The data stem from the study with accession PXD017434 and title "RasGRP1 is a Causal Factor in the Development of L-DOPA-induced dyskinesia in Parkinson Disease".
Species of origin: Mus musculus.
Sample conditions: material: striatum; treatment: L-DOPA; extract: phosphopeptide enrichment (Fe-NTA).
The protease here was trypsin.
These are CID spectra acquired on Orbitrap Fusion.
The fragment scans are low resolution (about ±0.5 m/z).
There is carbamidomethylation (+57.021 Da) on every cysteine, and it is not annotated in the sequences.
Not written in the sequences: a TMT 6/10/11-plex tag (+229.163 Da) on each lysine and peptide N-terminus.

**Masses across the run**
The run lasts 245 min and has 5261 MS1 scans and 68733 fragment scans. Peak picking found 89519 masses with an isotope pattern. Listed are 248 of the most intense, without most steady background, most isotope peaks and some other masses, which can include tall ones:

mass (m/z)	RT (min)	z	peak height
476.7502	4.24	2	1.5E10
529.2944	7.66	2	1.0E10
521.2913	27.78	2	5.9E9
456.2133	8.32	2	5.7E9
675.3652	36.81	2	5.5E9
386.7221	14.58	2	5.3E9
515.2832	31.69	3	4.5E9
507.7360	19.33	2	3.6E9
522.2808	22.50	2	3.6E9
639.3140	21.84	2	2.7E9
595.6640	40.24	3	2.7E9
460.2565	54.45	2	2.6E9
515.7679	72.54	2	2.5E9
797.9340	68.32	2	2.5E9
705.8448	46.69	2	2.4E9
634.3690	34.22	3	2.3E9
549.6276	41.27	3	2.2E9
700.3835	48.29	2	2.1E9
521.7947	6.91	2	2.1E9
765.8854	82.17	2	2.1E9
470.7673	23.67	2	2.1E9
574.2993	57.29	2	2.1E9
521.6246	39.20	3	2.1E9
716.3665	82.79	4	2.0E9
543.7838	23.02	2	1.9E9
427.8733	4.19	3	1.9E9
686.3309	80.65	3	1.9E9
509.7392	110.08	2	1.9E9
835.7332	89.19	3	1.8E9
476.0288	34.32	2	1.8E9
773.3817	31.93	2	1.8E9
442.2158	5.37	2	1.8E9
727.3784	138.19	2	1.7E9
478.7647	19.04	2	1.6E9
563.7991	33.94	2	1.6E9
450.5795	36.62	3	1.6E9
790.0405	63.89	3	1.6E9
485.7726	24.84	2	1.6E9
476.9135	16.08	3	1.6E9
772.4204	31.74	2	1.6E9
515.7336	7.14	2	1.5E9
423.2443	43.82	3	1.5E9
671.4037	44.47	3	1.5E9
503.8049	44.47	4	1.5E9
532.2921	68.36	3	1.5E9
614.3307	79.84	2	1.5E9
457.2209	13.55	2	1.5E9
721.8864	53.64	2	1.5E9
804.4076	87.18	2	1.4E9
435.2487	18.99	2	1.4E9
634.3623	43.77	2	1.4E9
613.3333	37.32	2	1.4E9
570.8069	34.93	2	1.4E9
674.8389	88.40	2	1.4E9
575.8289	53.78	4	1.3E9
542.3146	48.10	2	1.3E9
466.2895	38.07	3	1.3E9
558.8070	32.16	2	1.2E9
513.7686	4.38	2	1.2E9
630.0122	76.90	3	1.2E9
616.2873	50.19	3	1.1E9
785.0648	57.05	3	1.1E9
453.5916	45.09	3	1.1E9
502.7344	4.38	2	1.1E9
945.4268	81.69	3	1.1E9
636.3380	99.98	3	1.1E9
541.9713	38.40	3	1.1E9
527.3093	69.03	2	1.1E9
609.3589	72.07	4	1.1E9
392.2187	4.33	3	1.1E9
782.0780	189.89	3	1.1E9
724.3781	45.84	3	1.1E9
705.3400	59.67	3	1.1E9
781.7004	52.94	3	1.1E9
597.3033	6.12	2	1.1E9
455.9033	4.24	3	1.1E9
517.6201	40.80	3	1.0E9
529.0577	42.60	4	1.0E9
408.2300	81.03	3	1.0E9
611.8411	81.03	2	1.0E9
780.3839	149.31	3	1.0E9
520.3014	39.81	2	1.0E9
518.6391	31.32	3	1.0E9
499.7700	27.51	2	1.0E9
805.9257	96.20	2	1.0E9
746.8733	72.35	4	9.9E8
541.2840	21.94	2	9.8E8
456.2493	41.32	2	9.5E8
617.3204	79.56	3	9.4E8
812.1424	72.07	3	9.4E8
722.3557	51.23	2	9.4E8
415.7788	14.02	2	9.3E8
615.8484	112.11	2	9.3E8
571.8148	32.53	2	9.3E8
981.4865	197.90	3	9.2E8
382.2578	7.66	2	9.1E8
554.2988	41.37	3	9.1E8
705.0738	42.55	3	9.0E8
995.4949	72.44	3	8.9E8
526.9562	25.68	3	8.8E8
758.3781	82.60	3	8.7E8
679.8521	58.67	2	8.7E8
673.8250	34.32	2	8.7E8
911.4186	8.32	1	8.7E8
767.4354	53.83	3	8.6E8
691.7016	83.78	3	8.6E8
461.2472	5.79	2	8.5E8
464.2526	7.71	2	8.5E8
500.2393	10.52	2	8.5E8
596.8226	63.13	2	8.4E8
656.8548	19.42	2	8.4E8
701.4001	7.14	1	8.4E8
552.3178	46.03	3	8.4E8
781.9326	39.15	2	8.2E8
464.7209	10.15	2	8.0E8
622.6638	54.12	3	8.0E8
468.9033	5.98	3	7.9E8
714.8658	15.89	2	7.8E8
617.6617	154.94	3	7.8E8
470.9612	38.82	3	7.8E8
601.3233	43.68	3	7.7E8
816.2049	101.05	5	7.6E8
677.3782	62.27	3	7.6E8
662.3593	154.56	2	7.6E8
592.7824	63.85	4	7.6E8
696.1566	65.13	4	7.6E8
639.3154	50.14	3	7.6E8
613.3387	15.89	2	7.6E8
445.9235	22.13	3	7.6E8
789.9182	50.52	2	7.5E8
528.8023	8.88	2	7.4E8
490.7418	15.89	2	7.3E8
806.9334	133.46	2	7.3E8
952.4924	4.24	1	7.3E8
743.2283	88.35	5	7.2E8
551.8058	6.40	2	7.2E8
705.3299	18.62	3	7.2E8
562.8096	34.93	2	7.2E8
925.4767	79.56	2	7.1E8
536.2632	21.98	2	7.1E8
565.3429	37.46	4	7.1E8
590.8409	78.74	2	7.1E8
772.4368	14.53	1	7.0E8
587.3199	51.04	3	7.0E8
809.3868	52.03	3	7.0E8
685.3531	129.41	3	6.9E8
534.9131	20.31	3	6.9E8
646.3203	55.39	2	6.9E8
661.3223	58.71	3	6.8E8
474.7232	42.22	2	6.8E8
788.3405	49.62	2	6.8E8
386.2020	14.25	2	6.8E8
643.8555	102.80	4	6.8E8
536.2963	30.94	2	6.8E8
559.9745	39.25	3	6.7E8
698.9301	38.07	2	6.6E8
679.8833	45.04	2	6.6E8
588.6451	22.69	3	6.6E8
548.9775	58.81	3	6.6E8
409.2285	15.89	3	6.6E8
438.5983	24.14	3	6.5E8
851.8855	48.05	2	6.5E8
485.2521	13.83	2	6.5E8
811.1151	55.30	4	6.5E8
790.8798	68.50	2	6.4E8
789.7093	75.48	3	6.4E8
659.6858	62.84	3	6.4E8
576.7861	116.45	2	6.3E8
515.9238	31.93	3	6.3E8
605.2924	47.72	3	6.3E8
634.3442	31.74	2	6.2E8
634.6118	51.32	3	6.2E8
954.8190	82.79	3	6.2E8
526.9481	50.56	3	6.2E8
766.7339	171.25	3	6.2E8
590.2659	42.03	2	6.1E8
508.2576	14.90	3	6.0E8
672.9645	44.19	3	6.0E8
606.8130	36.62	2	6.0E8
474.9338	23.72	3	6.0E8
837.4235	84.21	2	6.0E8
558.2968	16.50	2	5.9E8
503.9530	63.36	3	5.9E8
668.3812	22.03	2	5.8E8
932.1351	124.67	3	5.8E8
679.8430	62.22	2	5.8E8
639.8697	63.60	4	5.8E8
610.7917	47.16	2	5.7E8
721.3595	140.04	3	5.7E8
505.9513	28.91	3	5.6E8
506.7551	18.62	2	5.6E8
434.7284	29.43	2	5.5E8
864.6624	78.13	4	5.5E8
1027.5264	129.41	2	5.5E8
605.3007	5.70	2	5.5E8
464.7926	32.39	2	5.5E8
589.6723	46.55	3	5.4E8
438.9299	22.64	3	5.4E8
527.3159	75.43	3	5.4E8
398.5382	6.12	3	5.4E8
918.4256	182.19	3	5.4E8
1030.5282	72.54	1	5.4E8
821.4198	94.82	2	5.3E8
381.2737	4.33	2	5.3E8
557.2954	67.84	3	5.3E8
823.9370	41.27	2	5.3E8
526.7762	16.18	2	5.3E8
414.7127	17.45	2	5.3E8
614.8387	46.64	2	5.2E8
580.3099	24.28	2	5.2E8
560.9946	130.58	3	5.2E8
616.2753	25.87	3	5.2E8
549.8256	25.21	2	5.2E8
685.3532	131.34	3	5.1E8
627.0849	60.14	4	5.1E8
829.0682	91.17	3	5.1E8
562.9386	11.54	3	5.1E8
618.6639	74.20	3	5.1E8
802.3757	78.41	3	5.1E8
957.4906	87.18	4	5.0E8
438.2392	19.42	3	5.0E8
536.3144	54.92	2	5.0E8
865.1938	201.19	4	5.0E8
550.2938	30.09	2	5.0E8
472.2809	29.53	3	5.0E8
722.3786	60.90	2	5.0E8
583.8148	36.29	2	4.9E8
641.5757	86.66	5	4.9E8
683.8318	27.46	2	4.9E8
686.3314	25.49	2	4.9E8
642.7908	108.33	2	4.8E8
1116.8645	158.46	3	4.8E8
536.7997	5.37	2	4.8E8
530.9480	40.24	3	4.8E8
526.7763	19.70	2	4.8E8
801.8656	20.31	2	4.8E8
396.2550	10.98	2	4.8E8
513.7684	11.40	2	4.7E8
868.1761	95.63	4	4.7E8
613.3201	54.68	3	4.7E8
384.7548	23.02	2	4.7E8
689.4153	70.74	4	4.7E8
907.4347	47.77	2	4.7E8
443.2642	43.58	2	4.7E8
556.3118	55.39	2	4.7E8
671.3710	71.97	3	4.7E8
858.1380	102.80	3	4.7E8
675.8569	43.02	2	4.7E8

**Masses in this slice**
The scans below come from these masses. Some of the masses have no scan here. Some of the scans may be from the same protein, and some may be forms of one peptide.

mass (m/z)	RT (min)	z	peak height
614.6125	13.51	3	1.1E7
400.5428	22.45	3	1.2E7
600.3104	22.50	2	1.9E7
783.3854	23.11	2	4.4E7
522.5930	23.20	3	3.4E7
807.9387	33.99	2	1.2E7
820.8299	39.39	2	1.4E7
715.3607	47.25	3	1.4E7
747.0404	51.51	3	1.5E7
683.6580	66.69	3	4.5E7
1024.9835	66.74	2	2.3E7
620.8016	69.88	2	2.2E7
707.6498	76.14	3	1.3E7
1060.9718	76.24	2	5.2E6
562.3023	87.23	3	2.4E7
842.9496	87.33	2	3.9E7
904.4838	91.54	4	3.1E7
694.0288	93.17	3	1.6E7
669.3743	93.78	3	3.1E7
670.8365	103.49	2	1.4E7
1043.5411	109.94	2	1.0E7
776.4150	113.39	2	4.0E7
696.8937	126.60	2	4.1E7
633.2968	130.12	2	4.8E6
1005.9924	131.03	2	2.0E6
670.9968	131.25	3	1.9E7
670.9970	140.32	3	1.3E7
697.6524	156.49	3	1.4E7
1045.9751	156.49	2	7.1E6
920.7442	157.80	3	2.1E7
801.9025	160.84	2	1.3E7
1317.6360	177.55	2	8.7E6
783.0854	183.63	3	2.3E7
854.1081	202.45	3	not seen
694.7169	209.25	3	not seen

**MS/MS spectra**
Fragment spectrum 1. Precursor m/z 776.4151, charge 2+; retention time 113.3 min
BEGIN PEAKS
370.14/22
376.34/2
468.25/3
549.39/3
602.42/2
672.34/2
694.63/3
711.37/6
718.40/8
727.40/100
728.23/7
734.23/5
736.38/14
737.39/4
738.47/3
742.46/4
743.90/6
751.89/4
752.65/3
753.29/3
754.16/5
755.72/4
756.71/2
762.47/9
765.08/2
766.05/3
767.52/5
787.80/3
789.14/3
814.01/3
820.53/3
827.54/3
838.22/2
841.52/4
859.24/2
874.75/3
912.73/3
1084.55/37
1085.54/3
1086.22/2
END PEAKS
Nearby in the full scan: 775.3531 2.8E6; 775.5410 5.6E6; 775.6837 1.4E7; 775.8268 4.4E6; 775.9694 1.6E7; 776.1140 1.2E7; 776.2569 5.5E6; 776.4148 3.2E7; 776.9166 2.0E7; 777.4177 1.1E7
Possible peptides:
  AS[+79.9663]PLYATYK - 99%
From: Brain-enriched guanylate kinase-associated protein (Begain, Q68EF6)
Assigned peaks: 370.14 b2-H3PO4; 376.34 y1; 468.25 b2; 711.37 y4; 727.40 parent-H3PO4++; 841.52 b5; 1084.55 y7; 1085.54 y7 iso1

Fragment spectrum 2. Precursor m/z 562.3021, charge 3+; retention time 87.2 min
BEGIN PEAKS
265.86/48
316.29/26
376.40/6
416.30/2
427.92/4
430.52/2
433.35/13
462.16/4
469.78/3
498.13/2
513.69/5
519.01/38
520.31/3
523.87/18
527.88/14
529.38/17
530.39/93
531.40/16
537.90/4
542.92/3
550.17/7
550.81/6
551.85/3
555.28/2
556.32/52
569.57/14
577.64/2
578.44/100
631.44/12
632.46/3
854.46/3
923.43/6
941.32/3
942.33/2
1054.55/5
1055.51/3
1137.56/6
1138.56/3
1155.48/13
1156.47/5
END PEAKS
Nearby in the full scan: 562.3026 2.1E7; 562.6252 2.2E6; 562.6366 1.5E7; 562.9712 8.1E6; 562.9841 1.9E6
Possible peptides:
  TVS[+79.9663]QESLTPGK - 95%
From: Nexilin (Nexn, Q7TPW1)
Assigned peaks: 265.86 y3++; 316.29 y4++; 376.40 y1; 427.92 b5++; 433.35 y2; 462.16 b6-H2O++; 519.01 b7-H2O++; 527.88 b7++; 529.38 b8-H3PO4++; 530.39 y3; 531.40 y3 iso1; 556.32 parent-H2O+++; 569.57 b8-H2O++; 578.44 b8++; 631.44 y4; 632.46 y4 iso1; 854.46 b5; 923.43 b6-H2O; 941.32 b6; 942.33 b6 iso1; 1054.55 b7; 1055.51 b7 iso1; 1137.56 b8-H2O; 1155.48 b8; 1156.47 b8 iso1

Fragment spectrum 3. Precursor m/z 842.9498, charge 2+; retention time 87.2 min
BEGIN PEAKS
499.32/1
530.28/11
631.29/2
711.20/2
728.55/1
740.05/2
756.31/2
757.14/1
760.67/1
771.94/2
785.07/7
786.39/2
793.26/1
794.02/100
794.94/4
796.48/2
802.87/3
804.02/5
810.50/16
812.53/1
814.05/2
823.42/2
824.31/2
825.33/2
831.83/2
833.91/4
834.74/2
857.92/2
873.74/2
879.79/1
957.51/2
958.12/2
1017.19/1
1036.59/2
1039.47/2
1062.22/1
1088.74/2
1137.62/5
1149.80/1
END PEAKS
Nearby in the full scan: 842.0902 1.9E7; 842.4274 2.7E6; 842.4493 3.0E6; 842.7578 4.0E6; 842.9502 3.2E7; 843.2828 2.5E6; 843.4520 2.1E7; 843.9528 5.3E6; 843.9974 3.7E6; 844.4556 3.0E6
Possible peptides:
  TVS[+79.9663]QESLTPGK - 70%
  T[+79.9663]VSQESLTPGK - 15%
Positional isomers that this scan does not fully resolve.
From: Nexilin (Nexn, Q7TPW1)
Assigned peaks (top candidate): 499.32 b3-H3PO4; 530.28 y3; 631.29 y4; 756.31 b5-H3PO4; 757.14 b5-H3PO4 iso1; 794.02 parent-H3PO4++; 833.91 parent-H2O++; 1137.62 b8-H2O

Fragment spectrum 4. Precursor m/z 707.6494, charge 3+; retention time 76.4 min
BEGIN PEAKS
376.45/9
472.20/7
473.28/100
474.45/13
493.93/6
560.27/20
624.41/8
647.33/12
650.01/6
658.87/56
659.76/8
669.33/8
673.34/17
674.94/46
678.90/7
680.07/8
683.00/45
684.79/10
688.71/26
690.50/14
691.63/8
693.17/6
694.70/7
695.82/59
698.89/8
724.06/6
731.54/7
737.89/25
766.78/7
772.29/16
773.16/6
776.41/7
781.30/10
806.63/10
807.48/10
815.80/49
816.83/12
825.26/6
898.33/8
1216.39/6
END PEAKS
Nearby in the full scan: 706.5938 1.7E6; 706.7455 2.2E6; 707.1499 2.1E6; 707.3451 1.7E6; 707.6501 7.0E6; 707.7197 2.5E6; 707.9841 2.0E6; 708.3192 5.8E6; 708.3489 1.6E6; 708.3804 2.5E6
Possible peptides:
  EM[+15.9949]LAS[+79.9663]DDEEESSPK - 99%
From: Nexilin (Nexn, Q7TPW1)
Assigned peaks: 376.45 y1; 473.28 y2; 474.45 y2 iso1; 560.27 y3; 624.41 b9-H3PO4++ or y9-NH3++; 647.33 y4; 673.34 b9++; 674.94 parent-H3PO4+++; 688.71 b10-H3PO4++; 690.50 b4; 691.63 b4 iso1; 737.89 b10++; 772.29 b11-H2O++; 776.41 y5; 781.30 b11++; 815.80 b12-H2O++; 1216.39 b8

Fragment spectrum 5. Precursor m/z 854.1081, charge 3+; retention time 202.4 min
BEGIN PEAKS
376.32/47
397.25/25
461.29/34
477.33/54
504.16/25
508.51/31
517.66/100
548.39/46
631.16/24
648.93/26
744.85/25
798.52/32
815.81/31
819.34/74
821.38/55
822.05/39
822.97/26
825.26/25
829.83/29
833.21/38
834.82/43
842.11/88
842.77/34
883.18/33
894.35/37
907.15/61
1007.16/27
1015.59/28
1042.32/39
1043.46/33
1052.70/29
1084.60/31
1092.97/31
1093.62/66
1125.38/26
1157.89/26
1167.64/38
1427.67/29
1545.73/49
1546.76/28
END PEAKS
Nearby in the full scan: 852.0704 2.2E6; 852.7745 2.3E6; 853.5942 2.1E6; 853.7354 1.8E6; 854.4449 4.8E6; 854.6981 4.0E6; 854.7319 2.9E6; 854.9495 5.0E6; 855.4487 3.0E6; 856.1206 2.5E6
Possible peptides:
  LVS[+79.9663]QDNFGFDLPAVEAATK - 60%
From: Spectrin beta chain, non-erythrocytic 1 (Sptbn1, Q62261), if the peptide is right
Assigned peaks: 376.32 y1; 477.33 y2; 548.39 y3; 821.38 parent-H3PO4+++; 907.15 b14++; 1007.16 b16++; 1015.59 y8 or b7-H3PO4; 1042.32 b17++; 1092.97 b18++; 1545.73 b11; 1546.76 b11 iso1

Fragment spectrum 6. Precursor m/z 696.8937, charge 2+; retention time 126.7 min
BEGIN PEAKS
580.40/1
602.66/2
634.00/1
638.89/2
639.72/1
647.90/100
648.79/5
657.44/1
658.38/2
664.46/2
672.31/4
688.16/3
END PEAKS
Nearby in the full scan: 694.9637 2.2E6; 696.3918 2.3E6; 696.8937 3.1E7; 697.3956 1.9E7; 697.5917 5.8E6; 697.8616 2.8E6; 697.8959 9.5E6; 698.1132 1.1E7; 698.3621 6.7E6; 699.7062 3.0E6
Possible peptides:
  RFS[+79.9663]LFGK - 85%
From: Spectrin beta chain, non-erythrocytic 1 (Sptbn1, Q62261) (or a close relative)
Assigned peaks: 647.90 parent-H3PO4++; 672.31 a3; 688.16 parent-H2O++

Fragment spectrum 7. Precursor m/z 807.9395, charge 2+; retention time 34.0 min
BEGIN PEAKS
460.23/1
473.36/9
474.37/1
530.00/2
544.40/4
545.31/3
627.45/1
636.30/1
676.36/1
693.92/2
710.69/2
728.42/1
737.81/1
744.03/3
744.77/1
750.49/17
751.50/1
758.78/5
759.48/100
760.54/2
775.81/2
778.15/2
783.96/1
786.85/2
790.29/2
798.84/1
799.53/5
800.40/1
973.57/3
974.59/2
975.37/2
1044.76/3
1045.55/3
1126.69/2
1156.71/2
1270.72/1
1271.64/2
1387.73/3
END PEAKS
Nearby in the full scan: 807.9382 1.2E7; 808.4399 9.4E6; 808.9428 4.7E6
Possible peptides:
  DKTS[+79.9663]DGPK - 55%
  DKT[+79.9663]SDGPK - 15%
  RSPGSPVCRVDR - 5%
From: Transient receptor potential cation channel subfamily M member 7 (Trpm7, Q923J1), if the peptide is right
Assigned peaks (top candidate): 473.36 y2; 474.37 y2 iso1; 1044.76 b6-H3PO4

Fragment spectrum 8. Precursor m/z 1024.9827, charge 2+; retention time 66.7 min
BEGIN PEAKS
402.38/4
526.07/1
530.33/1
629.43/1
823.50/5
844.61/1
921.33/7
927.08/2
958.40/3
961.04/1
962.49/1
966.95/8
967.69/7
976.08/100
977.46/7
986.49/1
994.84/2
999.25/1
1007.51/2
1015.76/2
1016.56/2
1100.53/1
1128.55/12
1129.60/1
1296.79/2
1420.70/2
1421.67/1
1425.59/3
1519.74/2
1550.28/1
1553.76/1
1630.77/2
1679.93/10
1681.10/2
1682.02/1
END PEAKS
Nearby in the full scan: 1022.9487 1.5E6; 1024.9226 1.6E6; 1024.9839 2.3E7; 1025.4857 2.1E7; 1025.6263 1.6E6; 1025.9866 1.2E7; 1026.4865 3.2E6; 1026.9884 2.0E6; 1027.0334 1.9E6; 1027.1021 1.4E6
Possible peptides:
  GDQVSQNGLPAEQGS[+79.9663]PR - 99%
From: Spectrin beta chain, non-erythrocytic 1 (Sptbn1, Q62261)
Assigned peaks: 402.38 b2; 629.43 b4; 823.50 y8-H3PO4; 921.33 y8; 958.40 b7; 976.08 parent-H3PO4++; 1128.55 b9; 1129.60 b9 iso1; 1296.79 b11; 1420.70 y13; 1425.59 b12; 1630.77 y15-NH3; 1679.93 b15-H3PO4; 1681.10 b15-H3PO4 iso1

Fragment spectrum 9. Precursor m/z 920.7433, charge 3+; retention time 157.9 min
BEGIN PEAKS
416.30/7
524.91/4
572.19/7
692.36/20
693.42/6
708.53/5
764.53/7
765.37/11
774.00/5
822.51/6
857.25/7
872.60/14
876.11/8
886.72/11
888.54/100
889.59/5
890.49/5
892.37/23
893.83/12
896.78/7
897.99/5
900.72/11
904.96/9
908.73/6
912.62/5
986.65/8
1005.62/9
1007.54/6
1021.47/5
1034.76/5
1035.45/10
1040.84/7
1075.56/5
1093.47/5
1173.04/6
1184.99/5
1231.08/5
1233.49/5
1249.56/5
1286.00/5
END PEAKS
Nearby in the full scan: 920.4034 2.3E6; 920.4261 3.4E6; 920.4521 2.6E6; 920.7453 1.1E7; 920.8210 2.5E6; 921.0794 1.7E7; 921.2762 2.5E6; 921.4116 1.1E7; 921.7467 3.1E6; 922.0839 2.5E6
Possible peptides:
  ADSFS[+79.9663]EGDDLSQGHLAEPCFLR - 55%
  ADS[+79.9663]FSEGDDLSQGHLAEPCFLR - 30%
Positional isomers that this scan does not fully resolve.
From: Brain-enriched guanylate kinase-associated protein (Begain, Q68EF6)
Assigned peaks (top candidate): 416.30 b2; 692.36 y5; 693.42 y5 iso1; 764.53 y13++; 888.54 parent-H3PO4+++; 892.37 y7; 1005.62 y8; 1034.76 b18-H3PO4++; 1173.04 y20++; 1233.49 b9

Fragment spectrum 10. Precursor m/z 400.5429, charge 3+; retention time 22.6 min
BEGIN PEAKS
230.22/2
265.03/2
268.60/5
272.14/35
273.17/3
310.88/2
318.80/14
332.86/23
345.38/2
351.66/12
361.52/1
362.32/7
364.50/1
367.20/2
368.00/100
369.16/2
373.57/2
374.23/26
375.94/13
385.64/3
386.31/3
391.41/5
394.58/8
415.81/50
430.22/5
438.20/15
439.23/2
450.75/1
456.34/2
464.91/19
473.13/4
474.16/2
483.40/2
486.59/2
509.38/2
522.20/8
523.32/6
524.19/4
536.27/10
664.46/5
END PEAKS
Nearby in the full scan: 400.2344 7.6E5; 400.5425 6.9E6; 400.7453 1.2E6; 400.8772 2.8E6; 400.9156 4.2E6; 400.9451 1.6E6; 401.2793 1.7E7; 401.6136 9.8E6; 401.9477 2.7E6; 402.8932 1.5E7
Possible peptides:
  VTPHPS[+79.9663]PR - 95%
From: BR serine/threonine kinase 2 (Brsk2, G3UWV4)
Assigned peaks: 268.60 y4++; 272.14 y2; 332.86 b4++; 368.00 parent-H3PO4+++; 385.64 y6++; 415.81 b6-H3PO4++; 430.22 b2; 438.20 y4-H3PO4; 464.91 b6++; 536.27 y4; 664.46 b4

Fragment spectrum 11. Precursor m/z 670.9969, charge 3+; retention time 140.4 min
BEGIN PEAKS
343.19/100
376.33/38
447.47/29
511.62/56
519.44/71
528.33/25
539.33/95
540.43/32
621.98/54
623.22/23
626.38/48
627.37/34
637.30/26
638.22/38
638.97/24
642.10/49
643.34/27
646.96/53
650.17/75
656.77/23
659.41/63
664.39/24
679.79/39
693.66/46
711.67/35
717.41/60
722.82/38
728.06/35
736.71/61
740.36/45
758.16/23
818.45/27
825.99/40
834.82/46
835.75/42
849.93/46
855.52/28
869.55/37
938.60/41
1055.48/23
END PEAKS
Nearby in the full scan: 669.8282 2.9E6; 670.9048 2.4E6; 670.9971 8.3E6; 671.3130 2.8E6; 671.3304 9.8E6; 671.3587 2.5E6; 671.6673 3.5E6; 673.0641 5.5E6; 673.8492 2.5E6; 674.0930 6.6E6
Possible peptides:
  SMEVLS[+79.9663]VTDGGSPVPAR - 75%
  S[+79.9663]MEVLSVTDGGSPVPAR - 15%
  SMEVLSVT[+79.9663]DGGSPVPAR - 5%
Positional isomers that this scan does not fully resolve.
From: BR serine/threonine kinase 2 (Brsk2, G3UWV4)
Assigned peaks (top candidate): 343.19 y3; 528.33 y11++; 539.33 y5; 540.43 y5 iso1; 626.38 y6; 638.22 parent-H3PO4+++; 693.66 b11++; 728.06 b12-H2O++; 736.71 b12++ or b13-H3PO4++; 740.36 y8; 825.99 b14-H2O++; 855.52 y9; 1055.48 b7 or y11

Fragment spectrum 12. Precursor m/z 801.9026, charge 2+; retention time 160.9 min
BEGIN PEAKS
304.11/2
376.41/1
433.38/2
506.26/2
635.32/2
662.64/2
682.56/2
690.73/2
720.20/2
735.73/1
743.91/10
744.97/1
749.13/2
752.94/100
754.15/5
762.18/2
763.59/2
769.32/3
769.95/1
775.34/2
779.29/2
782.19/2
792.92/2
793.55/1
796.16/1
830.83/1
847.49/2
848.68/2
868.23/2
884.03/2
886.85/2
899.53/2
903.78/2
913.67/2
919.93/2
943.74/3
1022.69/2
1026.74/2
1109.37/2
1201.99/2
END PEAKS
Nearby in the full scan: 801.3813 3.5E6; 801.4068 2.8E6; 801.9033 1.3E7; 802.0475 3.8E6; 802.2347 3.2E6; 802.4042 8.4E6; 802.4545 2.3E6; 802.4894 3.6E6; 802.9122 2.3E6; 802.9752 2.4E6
Possible peptides:
  IFLSGIT[+79.9663]EEER - 70%
  IFLS[+79.9663]GITEEER - 20%
Positional isomers that this scan does not fully resolve.
From: SH3 and multiple ankyrin repeat domains protein 2 (Shank2, Q80Z38)
Assigned peaks (top candidate): 690.73 b4; 752.94 parent-H3PO4++; 943.74 b7-H3PO4

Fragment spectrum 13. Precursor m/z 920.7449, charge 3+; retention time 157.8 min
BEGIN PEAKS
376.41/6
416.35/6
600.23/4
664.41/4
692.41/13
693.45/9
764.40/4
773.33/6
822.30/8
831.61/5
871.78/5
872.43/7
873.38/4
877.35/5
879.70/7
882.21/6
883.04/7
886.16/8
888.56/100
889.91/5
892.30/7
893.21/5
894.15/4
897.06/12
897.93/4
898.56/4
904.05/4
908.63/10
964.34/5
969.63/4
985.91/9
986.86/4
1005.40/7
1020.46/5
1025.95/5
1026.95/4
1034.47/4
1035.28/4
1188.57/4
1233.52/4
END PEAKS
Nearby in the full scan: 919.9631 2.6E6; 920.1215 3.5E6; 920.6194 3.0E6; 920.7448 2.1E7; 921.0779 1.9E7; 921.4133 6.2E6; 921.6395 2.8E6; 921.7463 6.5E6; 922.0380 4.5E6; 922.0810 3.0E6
Possible peptides:
  ADSFS[+79.9663]EGDDLSQGHLAEPCFLR - 55%
  ADS[+79.9663]FSEGDDLSQGHLAEPCFLR - 35%
Positional isomers that this scan does not fully resolve.
From: Brain-enriched guanylate kinase-associated protein (Begain, Q68EF6)
Assigned peaks (top candidate): 416.35 b2; 664.41 y11++; 692.41 y5; 764.40 y13++; 886.16 b15-H3PO4++; 888.56 parent-H3PO4+++; 892.30 y7; 893.21 y7 iso1; 985.91 b17-H3PO4++; 1005.40 y8; 1020.46 b8-H3PO4; 1034.47 b18-H3PO4++; 1233.52 b9

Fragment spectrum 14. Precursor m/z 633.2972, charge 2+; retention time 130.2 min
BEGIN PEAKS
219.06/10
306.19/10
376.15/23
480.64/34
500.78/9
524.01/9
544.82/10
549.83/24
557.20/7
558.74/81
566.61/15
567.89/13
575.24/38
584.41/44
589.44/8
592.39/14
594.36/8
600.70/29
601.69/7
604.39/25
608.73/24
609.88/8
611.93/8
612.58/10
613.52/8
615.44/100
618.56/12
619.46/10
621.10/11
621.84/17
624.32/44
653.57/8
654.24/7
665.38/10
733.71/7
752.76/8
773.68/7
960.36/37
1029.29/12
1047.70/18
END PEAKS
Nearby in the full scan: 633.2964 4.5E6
Possible peptides:
  VATS[+79.9663]YESSL - 45%
  VAT[+79.9663]SYESSL - 20%
  VATSY[+79.9663]ESSL - 20%
Positional isomers that this scan does not fully resolve.
From: BR serine/threonine kinase 2 (Brsk2, G3UWV4)
Assigned peaks (top candidate): 219.06 y2; 306.19 y3; 584.41 parent-H3PO4++; 624.32 parent-H2O++; 733.71 b5-H3PO4; 960.36 b6; 1047.70 b7

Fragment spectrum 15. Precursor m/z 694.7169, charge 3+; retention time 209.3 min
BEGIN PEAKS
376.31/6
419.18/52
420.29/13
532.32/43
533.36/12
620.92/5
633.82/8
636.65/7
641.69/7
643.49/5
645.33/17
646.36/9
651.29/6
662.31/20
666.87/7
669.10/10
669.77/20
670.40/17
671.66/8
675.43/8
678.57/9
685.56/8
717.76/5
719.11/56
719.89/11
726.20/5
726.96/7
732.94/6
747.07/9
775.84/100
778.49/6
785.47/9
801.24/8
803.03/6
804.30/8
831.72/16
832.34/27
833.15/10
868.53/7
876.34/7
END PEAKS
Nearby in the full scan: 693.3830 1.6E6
Possible peptides:
  TIVAAGS[+79.9663]VEEAVILPFR via the M+1 peak - 65%
From: SH3 and multiple ankyrin repeat domains protein 2 (Shank2, Q80Z38), if the peptide is right
Assigned peaks: 419.18 y3; 420.29 y3 iso1; 532.32 y4; 533.36 y4 iso1; 633.82 b10++; 645.33 y5; 646.36 y5 iso1; 669.77 b12-H3PO4++ or b11++; 719.11 b12++; 775.84 b13++; 832.34 b14++

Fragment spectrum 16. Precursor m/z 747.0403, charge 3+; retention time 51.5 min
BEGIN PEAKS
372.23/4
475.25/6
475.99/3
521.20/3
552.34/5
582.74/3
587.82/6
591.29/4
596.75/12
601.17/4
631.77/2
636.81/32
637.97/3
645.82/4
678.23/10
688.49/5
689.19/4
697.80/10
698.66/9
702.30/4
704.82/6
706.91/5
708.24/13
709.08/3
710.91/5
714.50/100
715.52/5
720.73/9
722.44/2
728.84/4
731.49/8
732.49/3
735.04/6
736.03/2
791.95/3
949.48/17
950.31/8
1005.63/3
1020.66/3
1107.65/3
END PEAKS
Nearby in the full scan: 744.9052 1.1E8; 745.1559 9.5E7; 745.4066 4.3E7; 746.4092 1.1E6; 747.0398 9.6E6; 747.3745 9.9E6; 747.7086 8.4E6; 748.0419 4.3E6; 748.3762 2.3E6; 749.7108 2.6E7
Possible peptides:
  KSS[+79.9663]MCSAPSSSGSAK - 55%
  KS[+79.9663]SMCSAPSSSGSAK - 35%
  KSSMCS[+79.9663]APSSSGSAK - 5%
Positional isomers that this scan does not fully resolve.
From: MTSS I-BAR domain containing 2 (Mtss2, F7D291)
Assigned peaks (top candidate): 372.23 b3-H3PO4++; 475.25 y8++; 591.29 y4; 596.75 b7-H3PO4++; 636.81 b7-H2O++; 678.23 y5; 714.50 parent-H3PO4+++; 949.48 y8; 950.31 y8 iso1; 1020.66 y9; 1107.65 y10

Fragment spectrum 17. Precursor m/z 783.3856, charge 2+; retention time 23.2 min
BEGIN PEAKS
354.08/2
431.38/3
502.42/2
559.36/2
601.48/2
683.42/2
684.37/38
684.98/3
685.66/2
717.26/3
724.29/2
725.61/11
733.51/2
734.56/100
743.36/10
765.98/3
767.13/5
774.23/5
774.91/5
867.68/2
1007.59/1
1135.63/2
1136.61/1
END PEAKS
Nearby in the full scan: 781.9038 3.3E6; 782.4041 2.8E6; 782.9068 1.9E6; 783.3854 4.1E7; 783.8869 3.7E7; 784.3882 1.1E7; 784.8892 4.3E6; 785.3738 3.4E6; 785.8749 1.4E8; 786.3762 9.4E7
Possible peptides:
  SGGAVT[+79.9663]PQQQQR - 99%
From: Adenylate cyclase type 5 (Adcy5, P84309)
Assigned peaks: 502.42 b4; 559.36 y4; 601.48 b5; 684.37 b6-H3PO4; 734.56 parent-H3PO4++; 867.68 y7-H3PO4; 1007.59 b8

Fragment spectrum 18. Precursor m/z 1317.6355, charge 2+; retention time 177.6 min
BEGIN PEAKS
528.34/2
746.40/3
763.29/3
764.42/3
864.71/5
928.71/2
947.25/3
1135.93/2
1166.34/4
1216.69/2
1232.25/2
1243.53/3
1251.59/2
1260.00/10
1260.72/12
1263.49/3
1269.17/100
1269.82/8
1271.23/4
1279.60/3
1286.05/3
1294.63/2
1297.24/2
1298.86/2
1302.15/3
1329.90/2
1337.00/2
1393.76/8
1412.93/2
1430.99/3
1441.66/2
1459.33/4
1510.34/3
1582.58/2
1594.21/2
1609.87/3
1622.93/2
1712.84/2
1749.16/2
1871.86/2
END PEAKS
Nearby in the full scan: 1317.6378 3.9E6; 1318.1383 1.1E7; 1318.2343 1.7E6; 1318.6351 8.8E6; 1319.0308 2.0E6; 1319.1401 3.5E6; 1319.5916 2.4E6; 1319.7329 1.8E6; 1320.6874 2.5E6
Possible peptides:
  NSPAFLS[+79.9663]TDLGDEDVGLGPPAPR - 65%
  NSPAFLST[+79.9663]DLGDEDVGLGPPAPR - 20%
Positional isomers that this scan does not fully resolve.
From: SH3 and multiple ankyrin repeat domains protein 2 (Shank2, Q80Z38)
Assigned peaks (top candidate): 528.34 b3; 764.42 y8; 928.71 b7-H3PO4; 1279.60 y13; 1871.86 y18-NH3

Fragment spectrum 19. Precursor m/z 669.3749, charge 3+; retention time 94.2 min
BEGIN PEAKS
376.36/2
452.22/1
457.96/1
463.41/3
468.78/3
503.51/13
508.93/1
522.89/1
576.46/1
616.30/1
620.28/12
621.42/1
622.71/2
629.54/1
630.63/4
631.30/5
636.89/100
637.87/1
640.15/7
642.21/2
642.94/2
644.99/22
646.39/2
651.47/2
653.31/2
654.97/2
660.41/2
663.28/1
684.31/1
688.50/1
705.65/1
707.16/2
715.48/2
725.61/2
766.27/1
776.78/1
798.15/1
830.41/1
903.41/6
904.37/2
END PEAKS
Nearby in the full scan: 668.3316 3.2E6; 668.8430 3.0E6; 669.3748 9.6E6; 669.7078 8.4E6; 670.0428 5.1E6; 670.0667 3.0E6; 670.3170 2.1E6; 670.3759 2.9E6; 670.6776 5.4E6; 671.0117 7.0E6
Possible peptides:
  RAPSPVVS[+79.9663]PTELSK - 80%
  RAPS[+79.9663]PVVSPTELSK - 5%
Positional isomers that this scan does not fully resolve.
From: SH3 and multiple ankyrin repeat domains protein 2 (Shank2, Q80Z38)
Assigned peaks (top candidate): 463.41 y2; 468.78 b7++; 503.51 b8-H3PO4++; 636.89 parent-H3PO4+++; 707.16 b11-H2O++; 903.41 y6; 904.37 y6 iso1

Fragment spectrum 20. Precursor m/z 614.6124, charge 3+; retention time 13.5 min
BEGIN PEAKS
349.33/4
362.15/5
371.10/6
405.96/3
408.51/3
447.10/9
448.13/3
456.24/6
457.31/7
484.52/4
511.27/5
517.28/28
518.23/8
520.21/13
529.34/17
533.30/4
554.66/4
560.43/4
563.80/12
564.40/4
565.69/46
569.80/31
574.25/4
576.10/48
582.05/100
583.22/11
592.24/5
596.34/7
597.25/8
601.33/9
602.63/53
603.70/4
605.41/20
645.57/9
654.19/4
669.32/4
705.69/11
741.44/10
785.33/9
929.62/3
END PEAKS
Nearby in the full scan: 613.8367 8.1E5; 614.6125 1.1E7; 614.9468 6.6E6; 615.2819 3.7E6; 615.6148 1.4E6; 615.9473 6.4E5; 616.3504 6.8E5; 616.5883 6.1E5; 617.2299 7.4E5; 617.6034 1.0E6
Possible peptides:
  HDTSAS[+79.9663]TQSTPASSR - 35%
  HDTSAST[+79.9663]QSTPASSR - 20%
  HDTSASTQS[+79.9663]TPASSR - 15%
  HDTS[+79.9663]ASTQSTPASSR - 15%
Positional isomers that this scan does not fully resolve.
From: Spectrin beta chain, non-erythrocytic 1 (Sptbn1, Q62261)
Assigned peaks (top candidate): 349.33 y3; 405.96 b6-H3PO4++; 456.24 b7-H3PO4++; 517.28 y5; 518.23 y5 iso1; 520.21 b8-H3PO4++; 563.80 b9-H3PO4++; 582.05 parent-H3PO4+++; 601.33 y6-NH3; 741.44 b5; 785.33 b14-H3PO4++

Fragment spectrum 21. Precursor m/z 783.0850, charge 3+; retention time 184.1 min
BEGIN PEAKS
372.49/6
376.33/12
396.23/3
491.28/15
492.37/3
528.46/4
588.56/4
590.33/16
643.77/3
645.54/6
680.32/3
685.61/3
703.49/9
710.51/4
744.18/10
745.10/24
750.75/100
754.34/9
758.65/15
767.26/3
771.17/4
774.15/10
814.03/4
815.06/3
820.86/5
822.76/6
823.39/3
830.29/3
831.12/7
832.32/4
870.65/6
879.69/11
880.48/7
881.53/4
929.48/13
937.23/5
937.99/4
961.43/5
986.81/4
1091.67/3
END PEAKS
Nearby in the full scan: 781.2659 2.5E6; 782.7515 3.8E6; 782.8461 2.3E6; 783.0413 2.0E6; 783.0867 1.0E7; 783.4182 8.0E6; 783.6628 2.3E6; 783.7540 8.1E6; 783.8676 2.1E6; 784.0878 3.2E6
Possible peptides:
  SKS[+79.9663]MTAELEELVDK - 50%
  S[+79.9663]KSMTAELEELVDK - 30%
  SKSMT[+79.9663]AELEELVDK - 20%
Positional isomers that this scan does not fully resolve.
From: a variant or close relative of SH3 and multiple ankyrin repeat domains protein 2 (Shank2, Q80Z38)
Assigned peaks (top candidate): 372.49 b3-H3PO4++; 376.33 y1; 491.28 y2; 492.37 y2 iso1; 588.56 b7-H3PO4++; 590.33 y3; 703.49 y4; 745.10 y11-H2O++; 750.75 parent-H3PO4+++; 754.34 y11++; 758.65 b9++; 774.15 b10-H3PO4++; 830.29 b11-H3PO4++; 879.69 b11++; 961.43 y6

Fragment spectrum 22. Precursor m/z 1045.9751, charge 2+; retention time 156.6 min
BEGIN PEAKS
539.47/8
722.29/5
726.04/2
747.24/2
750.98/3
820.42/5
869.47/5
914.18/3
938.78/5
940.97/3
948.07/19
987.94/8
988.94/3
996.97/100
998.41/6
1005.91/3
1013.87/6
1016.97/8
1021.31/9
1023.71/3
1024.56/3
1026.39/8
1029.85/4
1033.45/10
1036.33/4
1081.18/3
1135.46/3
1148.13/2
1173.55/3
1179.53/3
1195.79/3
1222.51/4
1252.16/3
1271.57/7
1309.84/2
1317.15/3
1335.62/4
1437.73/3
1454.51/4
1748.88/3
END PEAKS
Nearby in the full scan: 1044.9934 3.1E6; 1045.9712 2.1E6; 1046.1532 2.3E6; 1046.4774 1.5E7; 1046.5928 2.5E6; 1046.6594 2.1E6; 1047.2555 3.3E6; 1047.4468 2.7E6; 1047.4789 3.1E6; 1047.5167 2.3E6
Possible peptides:
  S[+79.9663]MEVLSVTDGGS[+79.9663]PVPAR - 90%
From: BR serine/threonine kinase 2 (Brsk2, G3UWV4)
Assigned peaks: 539.47 y5; 722.29 y8-H3PO4; 820.42 y8; 869.47 b5; 996.97 parent-H3PO4++; 1036.33 y10; 1135.46 y11; 1173.55 b9-H3PO4; 1222.51 y12; 1271.57 b9; 1335.62 y13; 1454.51 b12-H3PO4; 1748.88 b14

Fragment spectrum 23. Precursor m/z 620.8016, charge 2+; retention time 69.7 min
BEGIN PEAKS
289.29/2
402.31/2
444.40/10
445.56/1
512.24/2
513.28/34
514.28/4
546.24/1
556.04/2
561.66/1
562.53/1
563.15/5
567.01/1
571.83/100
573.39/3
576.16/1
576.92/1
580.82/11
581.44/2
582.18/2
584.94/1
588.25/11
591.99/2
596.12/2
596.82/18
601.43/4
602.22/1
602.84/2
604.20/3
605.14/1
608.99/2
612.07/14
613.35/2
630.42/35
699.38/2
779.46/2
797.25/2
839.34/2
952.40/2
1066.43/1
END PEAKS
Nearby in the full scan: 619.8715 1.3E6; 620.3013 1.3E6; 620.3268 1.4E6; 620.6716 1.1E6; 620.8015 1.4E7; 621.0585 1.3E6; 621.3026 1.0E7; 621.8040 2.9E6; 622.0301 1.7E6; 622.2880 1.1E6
Possible peptides:
  VDS[+79.9663]PMLNR - 99%
From: BR serine/threonine kinase 2 (Brsk2, G3UWV4)
Assigned peaks: 444.40 b2; 445.56 b2 iso1; 513.28 b3-H3PO4; 514.28 b3-H3PO4 iso1; 571.83 parent-H3PO4++; 612.07 parent-H2O++; 630.42 y5; 699.38 y6-H3PO4; 779.46 y6-H2O; 839.34 b5; 952.40 b6

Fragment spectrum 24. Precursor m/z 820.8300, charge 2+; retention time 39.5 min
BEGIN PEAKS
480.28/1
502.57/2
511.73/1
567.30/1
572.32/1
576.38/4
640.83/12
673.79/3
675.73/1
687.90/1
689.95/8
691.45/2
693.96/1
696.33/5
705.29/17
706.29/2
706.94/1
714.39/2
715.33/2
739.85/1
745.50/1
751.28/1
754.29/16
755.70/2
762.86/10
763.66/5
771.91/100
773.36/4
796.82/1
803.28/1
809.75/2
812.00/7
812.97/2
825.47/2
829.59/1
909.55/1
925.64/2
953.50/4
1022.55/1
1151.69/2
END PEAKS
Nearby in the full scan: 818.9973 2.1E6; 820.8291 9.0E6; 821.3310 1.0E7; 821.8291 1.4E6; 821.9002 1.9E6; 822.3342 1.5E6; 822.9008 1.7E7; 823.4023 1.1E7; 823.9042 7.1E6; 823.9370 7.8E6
Possible peptides:
  IHSEEQS[+79.9663]EEED - 99%
From: Zinc finger protein 37 (Zfp37, P17141)
Assigned peaks: 576.38 b8-H3PO4++; 640.83 b9-H3PO4++ or y10-H2O++; 689.95 b9++; 696.33 b4; 705.29 b10-H3PO4++; 754.29 b10++; 771.91 parent-H3PO4++; 812.00 parent-H2O++; 825.47 b5; 953.50 b6; 1022.55 b7-H3PO4

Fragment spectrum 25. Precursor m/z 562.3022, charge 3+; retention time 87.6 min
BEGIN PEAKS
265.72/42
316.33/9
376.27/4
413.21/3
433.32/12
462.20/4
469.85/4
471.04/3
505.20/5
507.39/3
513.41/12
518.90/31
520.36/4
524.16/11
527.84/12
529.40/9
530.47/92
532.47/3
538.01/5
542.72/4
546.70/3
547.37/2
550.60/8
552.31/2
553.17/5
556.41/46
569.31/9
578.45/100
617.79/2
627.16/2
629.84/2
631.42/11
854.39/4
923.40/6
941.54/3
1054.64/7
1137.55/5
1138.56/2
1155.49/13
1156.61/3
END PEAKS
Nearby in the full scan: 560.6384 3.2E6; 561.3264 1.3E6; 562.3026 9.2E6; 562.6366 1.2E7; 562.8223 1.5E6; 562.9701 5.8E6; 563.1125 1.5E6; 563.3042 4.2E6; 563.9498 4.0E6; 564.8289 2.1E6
The same precursor as scan 2 and at about the same time. The peaks in common include that scan's b8, b8++, y1, y2, y3, y3++, y4 and y4++.
Possible peptides:
  TVS[+79.9663]QESLTPGK - 85%
  T[+79.9663]VSQESLTPGK - 10%
Positional isomers that this scan does not fully resolve.
From: Nexilin (Nexn, Q7TPW1)
Assigned peaks (top candidate): 265.72 y3++; 316.33 y4++; 376.27 y1; 433.32 y2; 462.20 b6-H2O++; 513.41 y3-NH3; 518.90 b7-H2O++; 527.84 b7++; 529.40 b8-H3PO4++; 530.47 y3; 556.41 parent-H2O+++; 569.31 a3 or b8-H2O++; 578.45 b8++; 617.79 b9-H2O++; 631.42 y4; 854.39 b5; 923.40 b6-H2O; 941.54 b6; 1054.64 b7; 1137.55 b8-H2O; 1155.49 b8; 1156.61 b8 iso1

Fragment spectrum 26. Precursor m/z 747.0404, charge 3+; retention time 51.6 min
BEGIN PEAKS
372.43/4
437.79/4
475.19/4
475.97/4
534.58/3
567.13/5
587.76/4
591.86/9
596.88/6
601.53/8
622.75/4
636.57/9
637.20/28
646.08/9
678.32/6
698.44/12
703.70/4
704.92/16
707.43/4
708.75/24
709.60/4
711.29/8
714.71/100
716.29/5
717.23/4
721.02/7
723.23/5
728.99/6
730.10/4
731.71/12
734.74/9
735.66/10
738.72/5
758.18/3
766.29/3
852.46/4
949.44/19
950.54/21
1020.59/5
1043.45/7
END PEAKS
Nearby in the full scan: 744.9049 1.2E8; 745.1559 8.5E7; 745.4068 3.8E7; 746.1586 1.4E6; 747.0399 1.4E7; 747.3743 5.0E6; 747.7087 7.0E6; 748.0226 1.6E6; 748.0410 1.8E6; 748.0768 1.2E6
Possible peptides:
  KSS[+79.9663]MCSAPSSSGSAK - 55%
  KS[+79.9663]SMCSAPSSSGSAK - 40%
Positional isomers that this scan does not fully resolve.
From: MTSS I-BAR domain containing 2 (Mtss2, F7D291)
Assigned peaks (top candidate): 372.43 b3-H3PO4++; 437.79 b4-H3PO4++; 475.19 y8++; 596.88 b7-H3PO4++; 637.20 b7-H2O++ or b7-NH3++; 646.08 b7++; 678.32 y5; 714.71 parent-H3PO4+++; 734.74 y13-H3PO4++; 852.46 y7; 949.44 y8; 1020.59 y9

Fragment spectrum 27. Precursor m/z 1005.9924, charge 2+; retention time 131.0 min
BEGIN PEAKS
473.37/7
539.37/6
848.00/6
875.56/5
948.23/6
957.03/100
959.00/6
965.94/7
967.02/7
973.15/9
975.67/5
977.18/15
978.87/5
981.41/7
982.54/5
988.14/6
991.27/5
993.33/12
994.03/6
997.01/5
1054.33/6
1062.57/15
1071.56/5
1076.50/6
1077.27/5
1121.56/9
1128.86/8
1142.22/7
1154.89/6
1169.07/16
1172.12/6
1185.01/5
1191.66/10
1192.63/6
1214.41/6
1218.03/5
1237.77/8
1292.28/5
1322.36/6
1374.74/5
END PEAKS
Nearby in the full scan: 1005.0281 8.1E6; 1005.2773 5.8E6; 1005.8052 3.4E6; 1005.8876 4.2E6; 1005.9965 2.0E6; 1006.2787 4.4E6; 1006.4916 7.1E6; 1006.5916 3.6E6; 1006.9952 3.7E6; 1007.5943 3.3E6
Possible peptides:
  SMEVLSVTDGGS[+79.9663]PVPAR - 90%
From: BR serine/threonine kinase 2 (Brsk2, G3UWV4)
Assigned peaks: 539.37 y5; 848.00 y16++; 957.03 parent-H3PO4++; 975.67 b7; 997.01 parent-H2O++; 1076.50 b8; 1191.66 b9; 1192.63 b9 iso1; 1237.77 y13-H3PO4; 1374.74 b12-H3PO4

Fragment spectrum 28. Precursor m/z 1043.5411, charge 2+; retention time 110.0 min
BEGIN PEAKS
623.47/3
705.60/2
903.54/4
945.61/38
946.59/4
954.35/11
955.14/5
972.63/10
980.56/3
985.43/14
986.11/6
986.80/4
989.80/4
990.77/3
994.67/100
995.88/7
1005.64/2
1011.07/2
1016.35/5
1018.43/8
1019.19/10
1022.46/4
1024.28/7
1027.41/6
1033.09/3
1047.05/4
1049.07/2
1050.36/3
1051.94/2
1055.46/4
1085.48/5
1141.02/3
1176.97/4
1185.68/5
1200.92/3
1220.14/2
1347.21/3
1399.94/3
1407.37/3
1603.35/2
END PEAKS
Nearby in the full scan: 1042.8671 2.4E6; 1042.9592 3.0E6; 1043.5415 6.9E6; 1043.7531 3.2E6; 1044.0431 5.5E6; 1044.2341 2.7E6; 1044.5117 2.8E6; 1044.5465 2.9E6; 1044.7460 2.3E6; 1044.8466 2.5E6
Possible peptides:
  RAPS[+79.9663]PVVS[+79.9663]PTELSK - 75%
  RAPS[+79.9663]PVVSPT[+79.9663]ELSK - 10%
Positional isomers that this scan does not fully resolve.
From: SH3 and multiple ankyrin repeat domains protein 2 (Shank2, Q80Z38)
Assigned peaks (top candidate): 623.47 b4-H3PO4; 705.60 y4; 903.54 y6; 972.63 y7-H3PO4; 994.67 parent-H3PO4++; 1016.35 b7; 1085.48 b8-H3PO4

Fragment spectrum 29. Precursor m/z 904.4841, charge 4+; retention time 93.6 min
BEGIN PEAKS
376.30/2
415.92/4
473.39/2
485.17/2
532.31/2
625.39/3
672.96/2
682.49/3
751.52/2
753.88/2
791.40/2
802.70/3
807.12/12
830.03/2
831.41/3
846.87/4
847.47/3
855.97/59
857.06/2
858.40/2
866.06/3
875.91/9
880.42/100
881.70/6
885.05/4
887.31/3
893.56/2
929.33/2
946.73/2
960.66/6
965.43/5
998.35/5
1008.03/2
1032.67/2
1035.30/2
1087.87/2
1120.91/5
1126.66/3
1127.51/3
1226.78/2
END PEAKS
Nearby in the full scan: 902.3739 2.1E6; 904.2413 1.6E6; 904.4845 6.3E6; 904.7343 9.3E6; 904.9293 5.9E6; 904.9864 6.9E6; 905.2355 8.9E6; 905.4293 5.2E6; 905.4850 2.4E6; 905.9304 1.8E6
Possible peptides: unidentified

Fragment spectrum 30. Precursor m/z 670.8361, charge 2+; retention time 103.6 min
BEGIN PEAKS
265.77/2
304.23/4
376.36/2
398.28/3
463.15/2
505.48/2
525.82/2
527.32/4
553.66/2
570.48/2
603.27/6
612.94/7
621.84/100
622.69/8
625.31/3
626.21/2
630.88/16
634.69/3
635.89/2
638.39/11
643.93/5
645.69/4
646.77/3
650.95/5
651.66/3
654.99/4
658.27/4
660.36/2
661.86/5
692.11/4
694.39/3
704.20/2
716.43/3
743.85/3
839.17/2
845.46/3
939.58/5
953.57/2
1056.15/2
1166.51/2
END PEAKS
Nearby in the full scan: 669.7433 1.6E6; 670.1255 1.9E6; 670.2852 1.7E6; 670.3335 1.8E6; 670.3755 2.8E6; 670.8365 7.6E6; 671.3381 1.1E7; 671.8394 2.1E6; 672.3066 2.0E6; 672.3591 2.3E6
Possible peptides:
  S[+79.9663]VELGLEER - 99%
From: Adenylate cyclase type 5 (Adcy5, P84309)
Assigned peaks: 304.23 y2; 398.28 b2-H3PO4; 527.32 b3-H3PO4; 603.27 y5; 621.84 parent-H3PO4++; 625.31 b3; 661.86 parent-H2O++; 716.43 y6; 845.46 y7; 939.58 b7-H3PO4; 1166.51 b8

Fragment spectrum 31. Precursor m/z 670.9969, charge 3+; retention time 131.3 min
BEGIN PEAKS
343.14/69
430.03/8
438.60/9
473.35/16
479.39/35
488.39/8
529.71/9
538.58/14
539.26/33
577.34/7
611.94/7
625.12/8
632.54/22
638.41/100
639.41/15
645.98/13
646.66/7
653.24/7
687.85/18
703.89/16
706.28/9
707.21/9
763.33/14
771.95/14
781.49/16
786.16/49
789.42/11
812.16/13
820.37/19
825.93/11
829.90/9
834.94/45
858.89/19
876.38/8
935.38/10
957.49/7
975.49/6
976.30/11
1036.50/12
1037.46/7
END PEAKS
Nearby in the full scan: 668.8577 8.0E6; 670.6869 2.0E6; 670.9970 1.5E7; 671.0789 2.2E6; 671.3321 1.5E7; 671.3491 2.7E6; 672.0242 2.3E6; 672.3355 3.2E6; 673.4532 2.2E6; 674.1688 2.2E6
Compared with scan 22, this peptide measures about 79.97 Da lighter. The peaks in common include scan 22's y5, y8 and y10. Shifted by that mass: that scan's b5 to 789.42.
Possible peptides:
  SMEVLSVTDGGS[+79.9663]PVPAR - 99%
From: BR serine/threonine kinase 2 (Brsk2, G3UWV4)
Assigned peaks: 343.14 y3; 488.39 b7++; 539.26 y5; 577.34 b3; 611.94 y12++; 625.12 b10++; 638.41 parent-H3PO4+++; 653.24 b11++; 687.85 b12-H3PO4++; 706.28 y6; 763.33 y7; 786.16 b14-H3PO4++; 789.42 b5; 820.37 y8; 825.93 b14-H2O++; 834.94 b14++; 876.38 b6; 935.38 y9; 957.49 b7-H2O; 975.49 b7; 1036.50 y10

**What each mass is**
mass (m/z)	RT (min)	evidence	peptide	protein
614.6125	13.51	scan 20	HDTSAS[+79.9663]TQSTPASSR (site uncertain)	Sptbn1
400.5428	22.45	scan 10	VTPHPS[+79.9663]PR	Brsk2
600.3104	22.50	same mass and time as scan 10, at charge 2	VTPHPS[+79.9663]PR	Brsk2
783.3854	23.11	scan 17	SGGAVT[+79.9663]PQQQQR	Adcy5
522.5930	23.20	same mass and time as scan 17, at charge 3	SGGAVT[+79.9663]PQQQQR	Adcy5
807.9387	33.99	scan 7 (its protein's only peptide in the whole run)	DKTS[+79.9663]DGPK (uncertain)	Trpm7, if the peptide is right (rests on one peptide)
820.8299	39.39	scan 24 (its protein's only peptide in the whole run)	IHSEEQS[+79.9663]EEED	Zfp37 (rests on one peptide)
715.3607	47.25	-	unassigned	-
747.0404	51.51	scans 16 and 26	KSS[+79.9663]MCSAPSSSGSAK (site uncertain)	Mtss2
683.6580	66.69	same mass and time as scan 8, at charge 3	GDQVSQNGLPAEQGS[+79.9663]PR	Sptbn1
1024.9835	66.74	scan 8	GDQVSQNGLPAEQGS[+79.9663]PR	Sptbn1
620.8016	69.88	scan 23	VDS[+79.9663]PMLNR	Brsk2
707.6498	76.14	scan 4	EM[+15.9949]LAS[+79.9663]DDEEESSPK	Nexn
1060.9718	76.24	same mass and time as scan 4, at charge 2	EM[+15.9949]LAS[+79.9663]DDEEESSPK	Nexn
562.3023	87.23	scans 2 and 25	TVS[+79.9663]QESLTPGK	Nexn
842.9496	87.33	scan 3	TVS[+79.9663]QESLTPGK (site uncertain)	Nexn
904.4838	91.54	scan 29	unassigned	-
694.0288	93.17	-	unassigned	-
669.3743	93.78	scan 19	RAPSPVVS[+79.9663]PTELSK (site uncertain)	Shank2
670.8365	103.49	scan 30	S[+79.9663]VELGLEER	Adcy5
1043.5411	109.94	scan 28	RAPS[+79.9663]PVVS[+79.9663]PTELSK (site uncertain)	Shank2
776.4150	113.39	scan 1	AS[+79.9663]PLYATYK	Begain
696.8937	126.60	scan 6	RFS[+79.9663]LFGK	Sptbn1 (or a close relative)
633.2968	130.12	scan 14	VATS[+79.9663]YESSL (site uncertain)	Brsk2
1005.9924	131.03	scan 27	SMEVLSVTDGGS[+79.9663]PVPAR	Brsk2
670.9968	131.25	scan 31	SMEVLSVTDGGS[+79.9663]PVPAR	Brsk2
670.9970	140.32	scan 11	SMEVLS[+79.9663]VTDGGSPVPAR (site uncertain)	Brsk2
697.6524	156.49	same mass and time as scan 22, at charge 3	S[+79.9663]MEVLSVTDGGS[+79.9663]PVPAR	Brsk2
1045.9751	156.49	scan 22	S[+79.9663]MEVLSVTDGGS[+79.9663]PVPAR	Brsk2
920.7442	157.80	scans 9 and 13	ADSFS[+79.9663]EGDDLSQGHLAEPCFLR (site uncertain)	Begain
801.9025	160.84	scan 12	IFLSGIT[+79.9663]EEER (site uncertain)	Shank2
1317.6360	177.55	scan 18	NSPAFLS[+79.9663]TDLGDEDVGLGPPAPR (site uncertain)	Shank2
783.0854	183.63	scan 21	SKS[+79.9663]MTAELEELVDK (site uncertain)	a variant or close relative of Shank2
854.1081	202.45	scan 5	LVS[+79.9663]QDNFGFDLPAVEAATK (uncertain)	Sptbn1, if the peptide is right
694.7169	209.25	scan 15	TIVAAGS[+79.9663]VEEAVILPFR via the M+1 peak (uncertain)	Shank2, if the peptide is right

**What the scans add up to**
- Scans 1, 9 and 13: 2 peptides of Brain-enriched guanylate kinase-associated protein (Begain, Q68EF6). These scans cover residues 472-502 of its 600 residues.
- Scans 2, 3, 4 and 25: 2 peptides of Nexilin (Nexn, Q7TPW1). These scans cover residues 12-25 and 294-304 of its 607 residues.
- Scans 6, 8 and 20: 3 peptides of Spectrin beta chain, non-erythrocytic 1 (Sptbn1, Q62261). These scans cover residues 2123-2139, 2310-2324 and 2355-2361 of its 2363 residues. 1 of the peptides could also come from a close relative. Scan 5 may belong here too.
- Scans 10, 11, 14, 22, 23, 27 and 31: 4 peptides of BR serine/threonine kinase 2 (Brsk2, G3UWV4). These scans cover residues 366-373, 383-399, 453-460 and 689-697 of its 697 residues.
- Scans 12, 18, 19, 21 and 28: 4 peptides of SH3 and multiple ankyrin repeat domains protein 2 (Shank2, Q80Z38) or of its close relatives. Scan 15 may belong here too.
- Scans 17 and 30: 2 peptides of Adenylate cyclase type 5 (Adcy5, P84309). These scans cover residues 57-68 and 156-164 of its 1262 residues.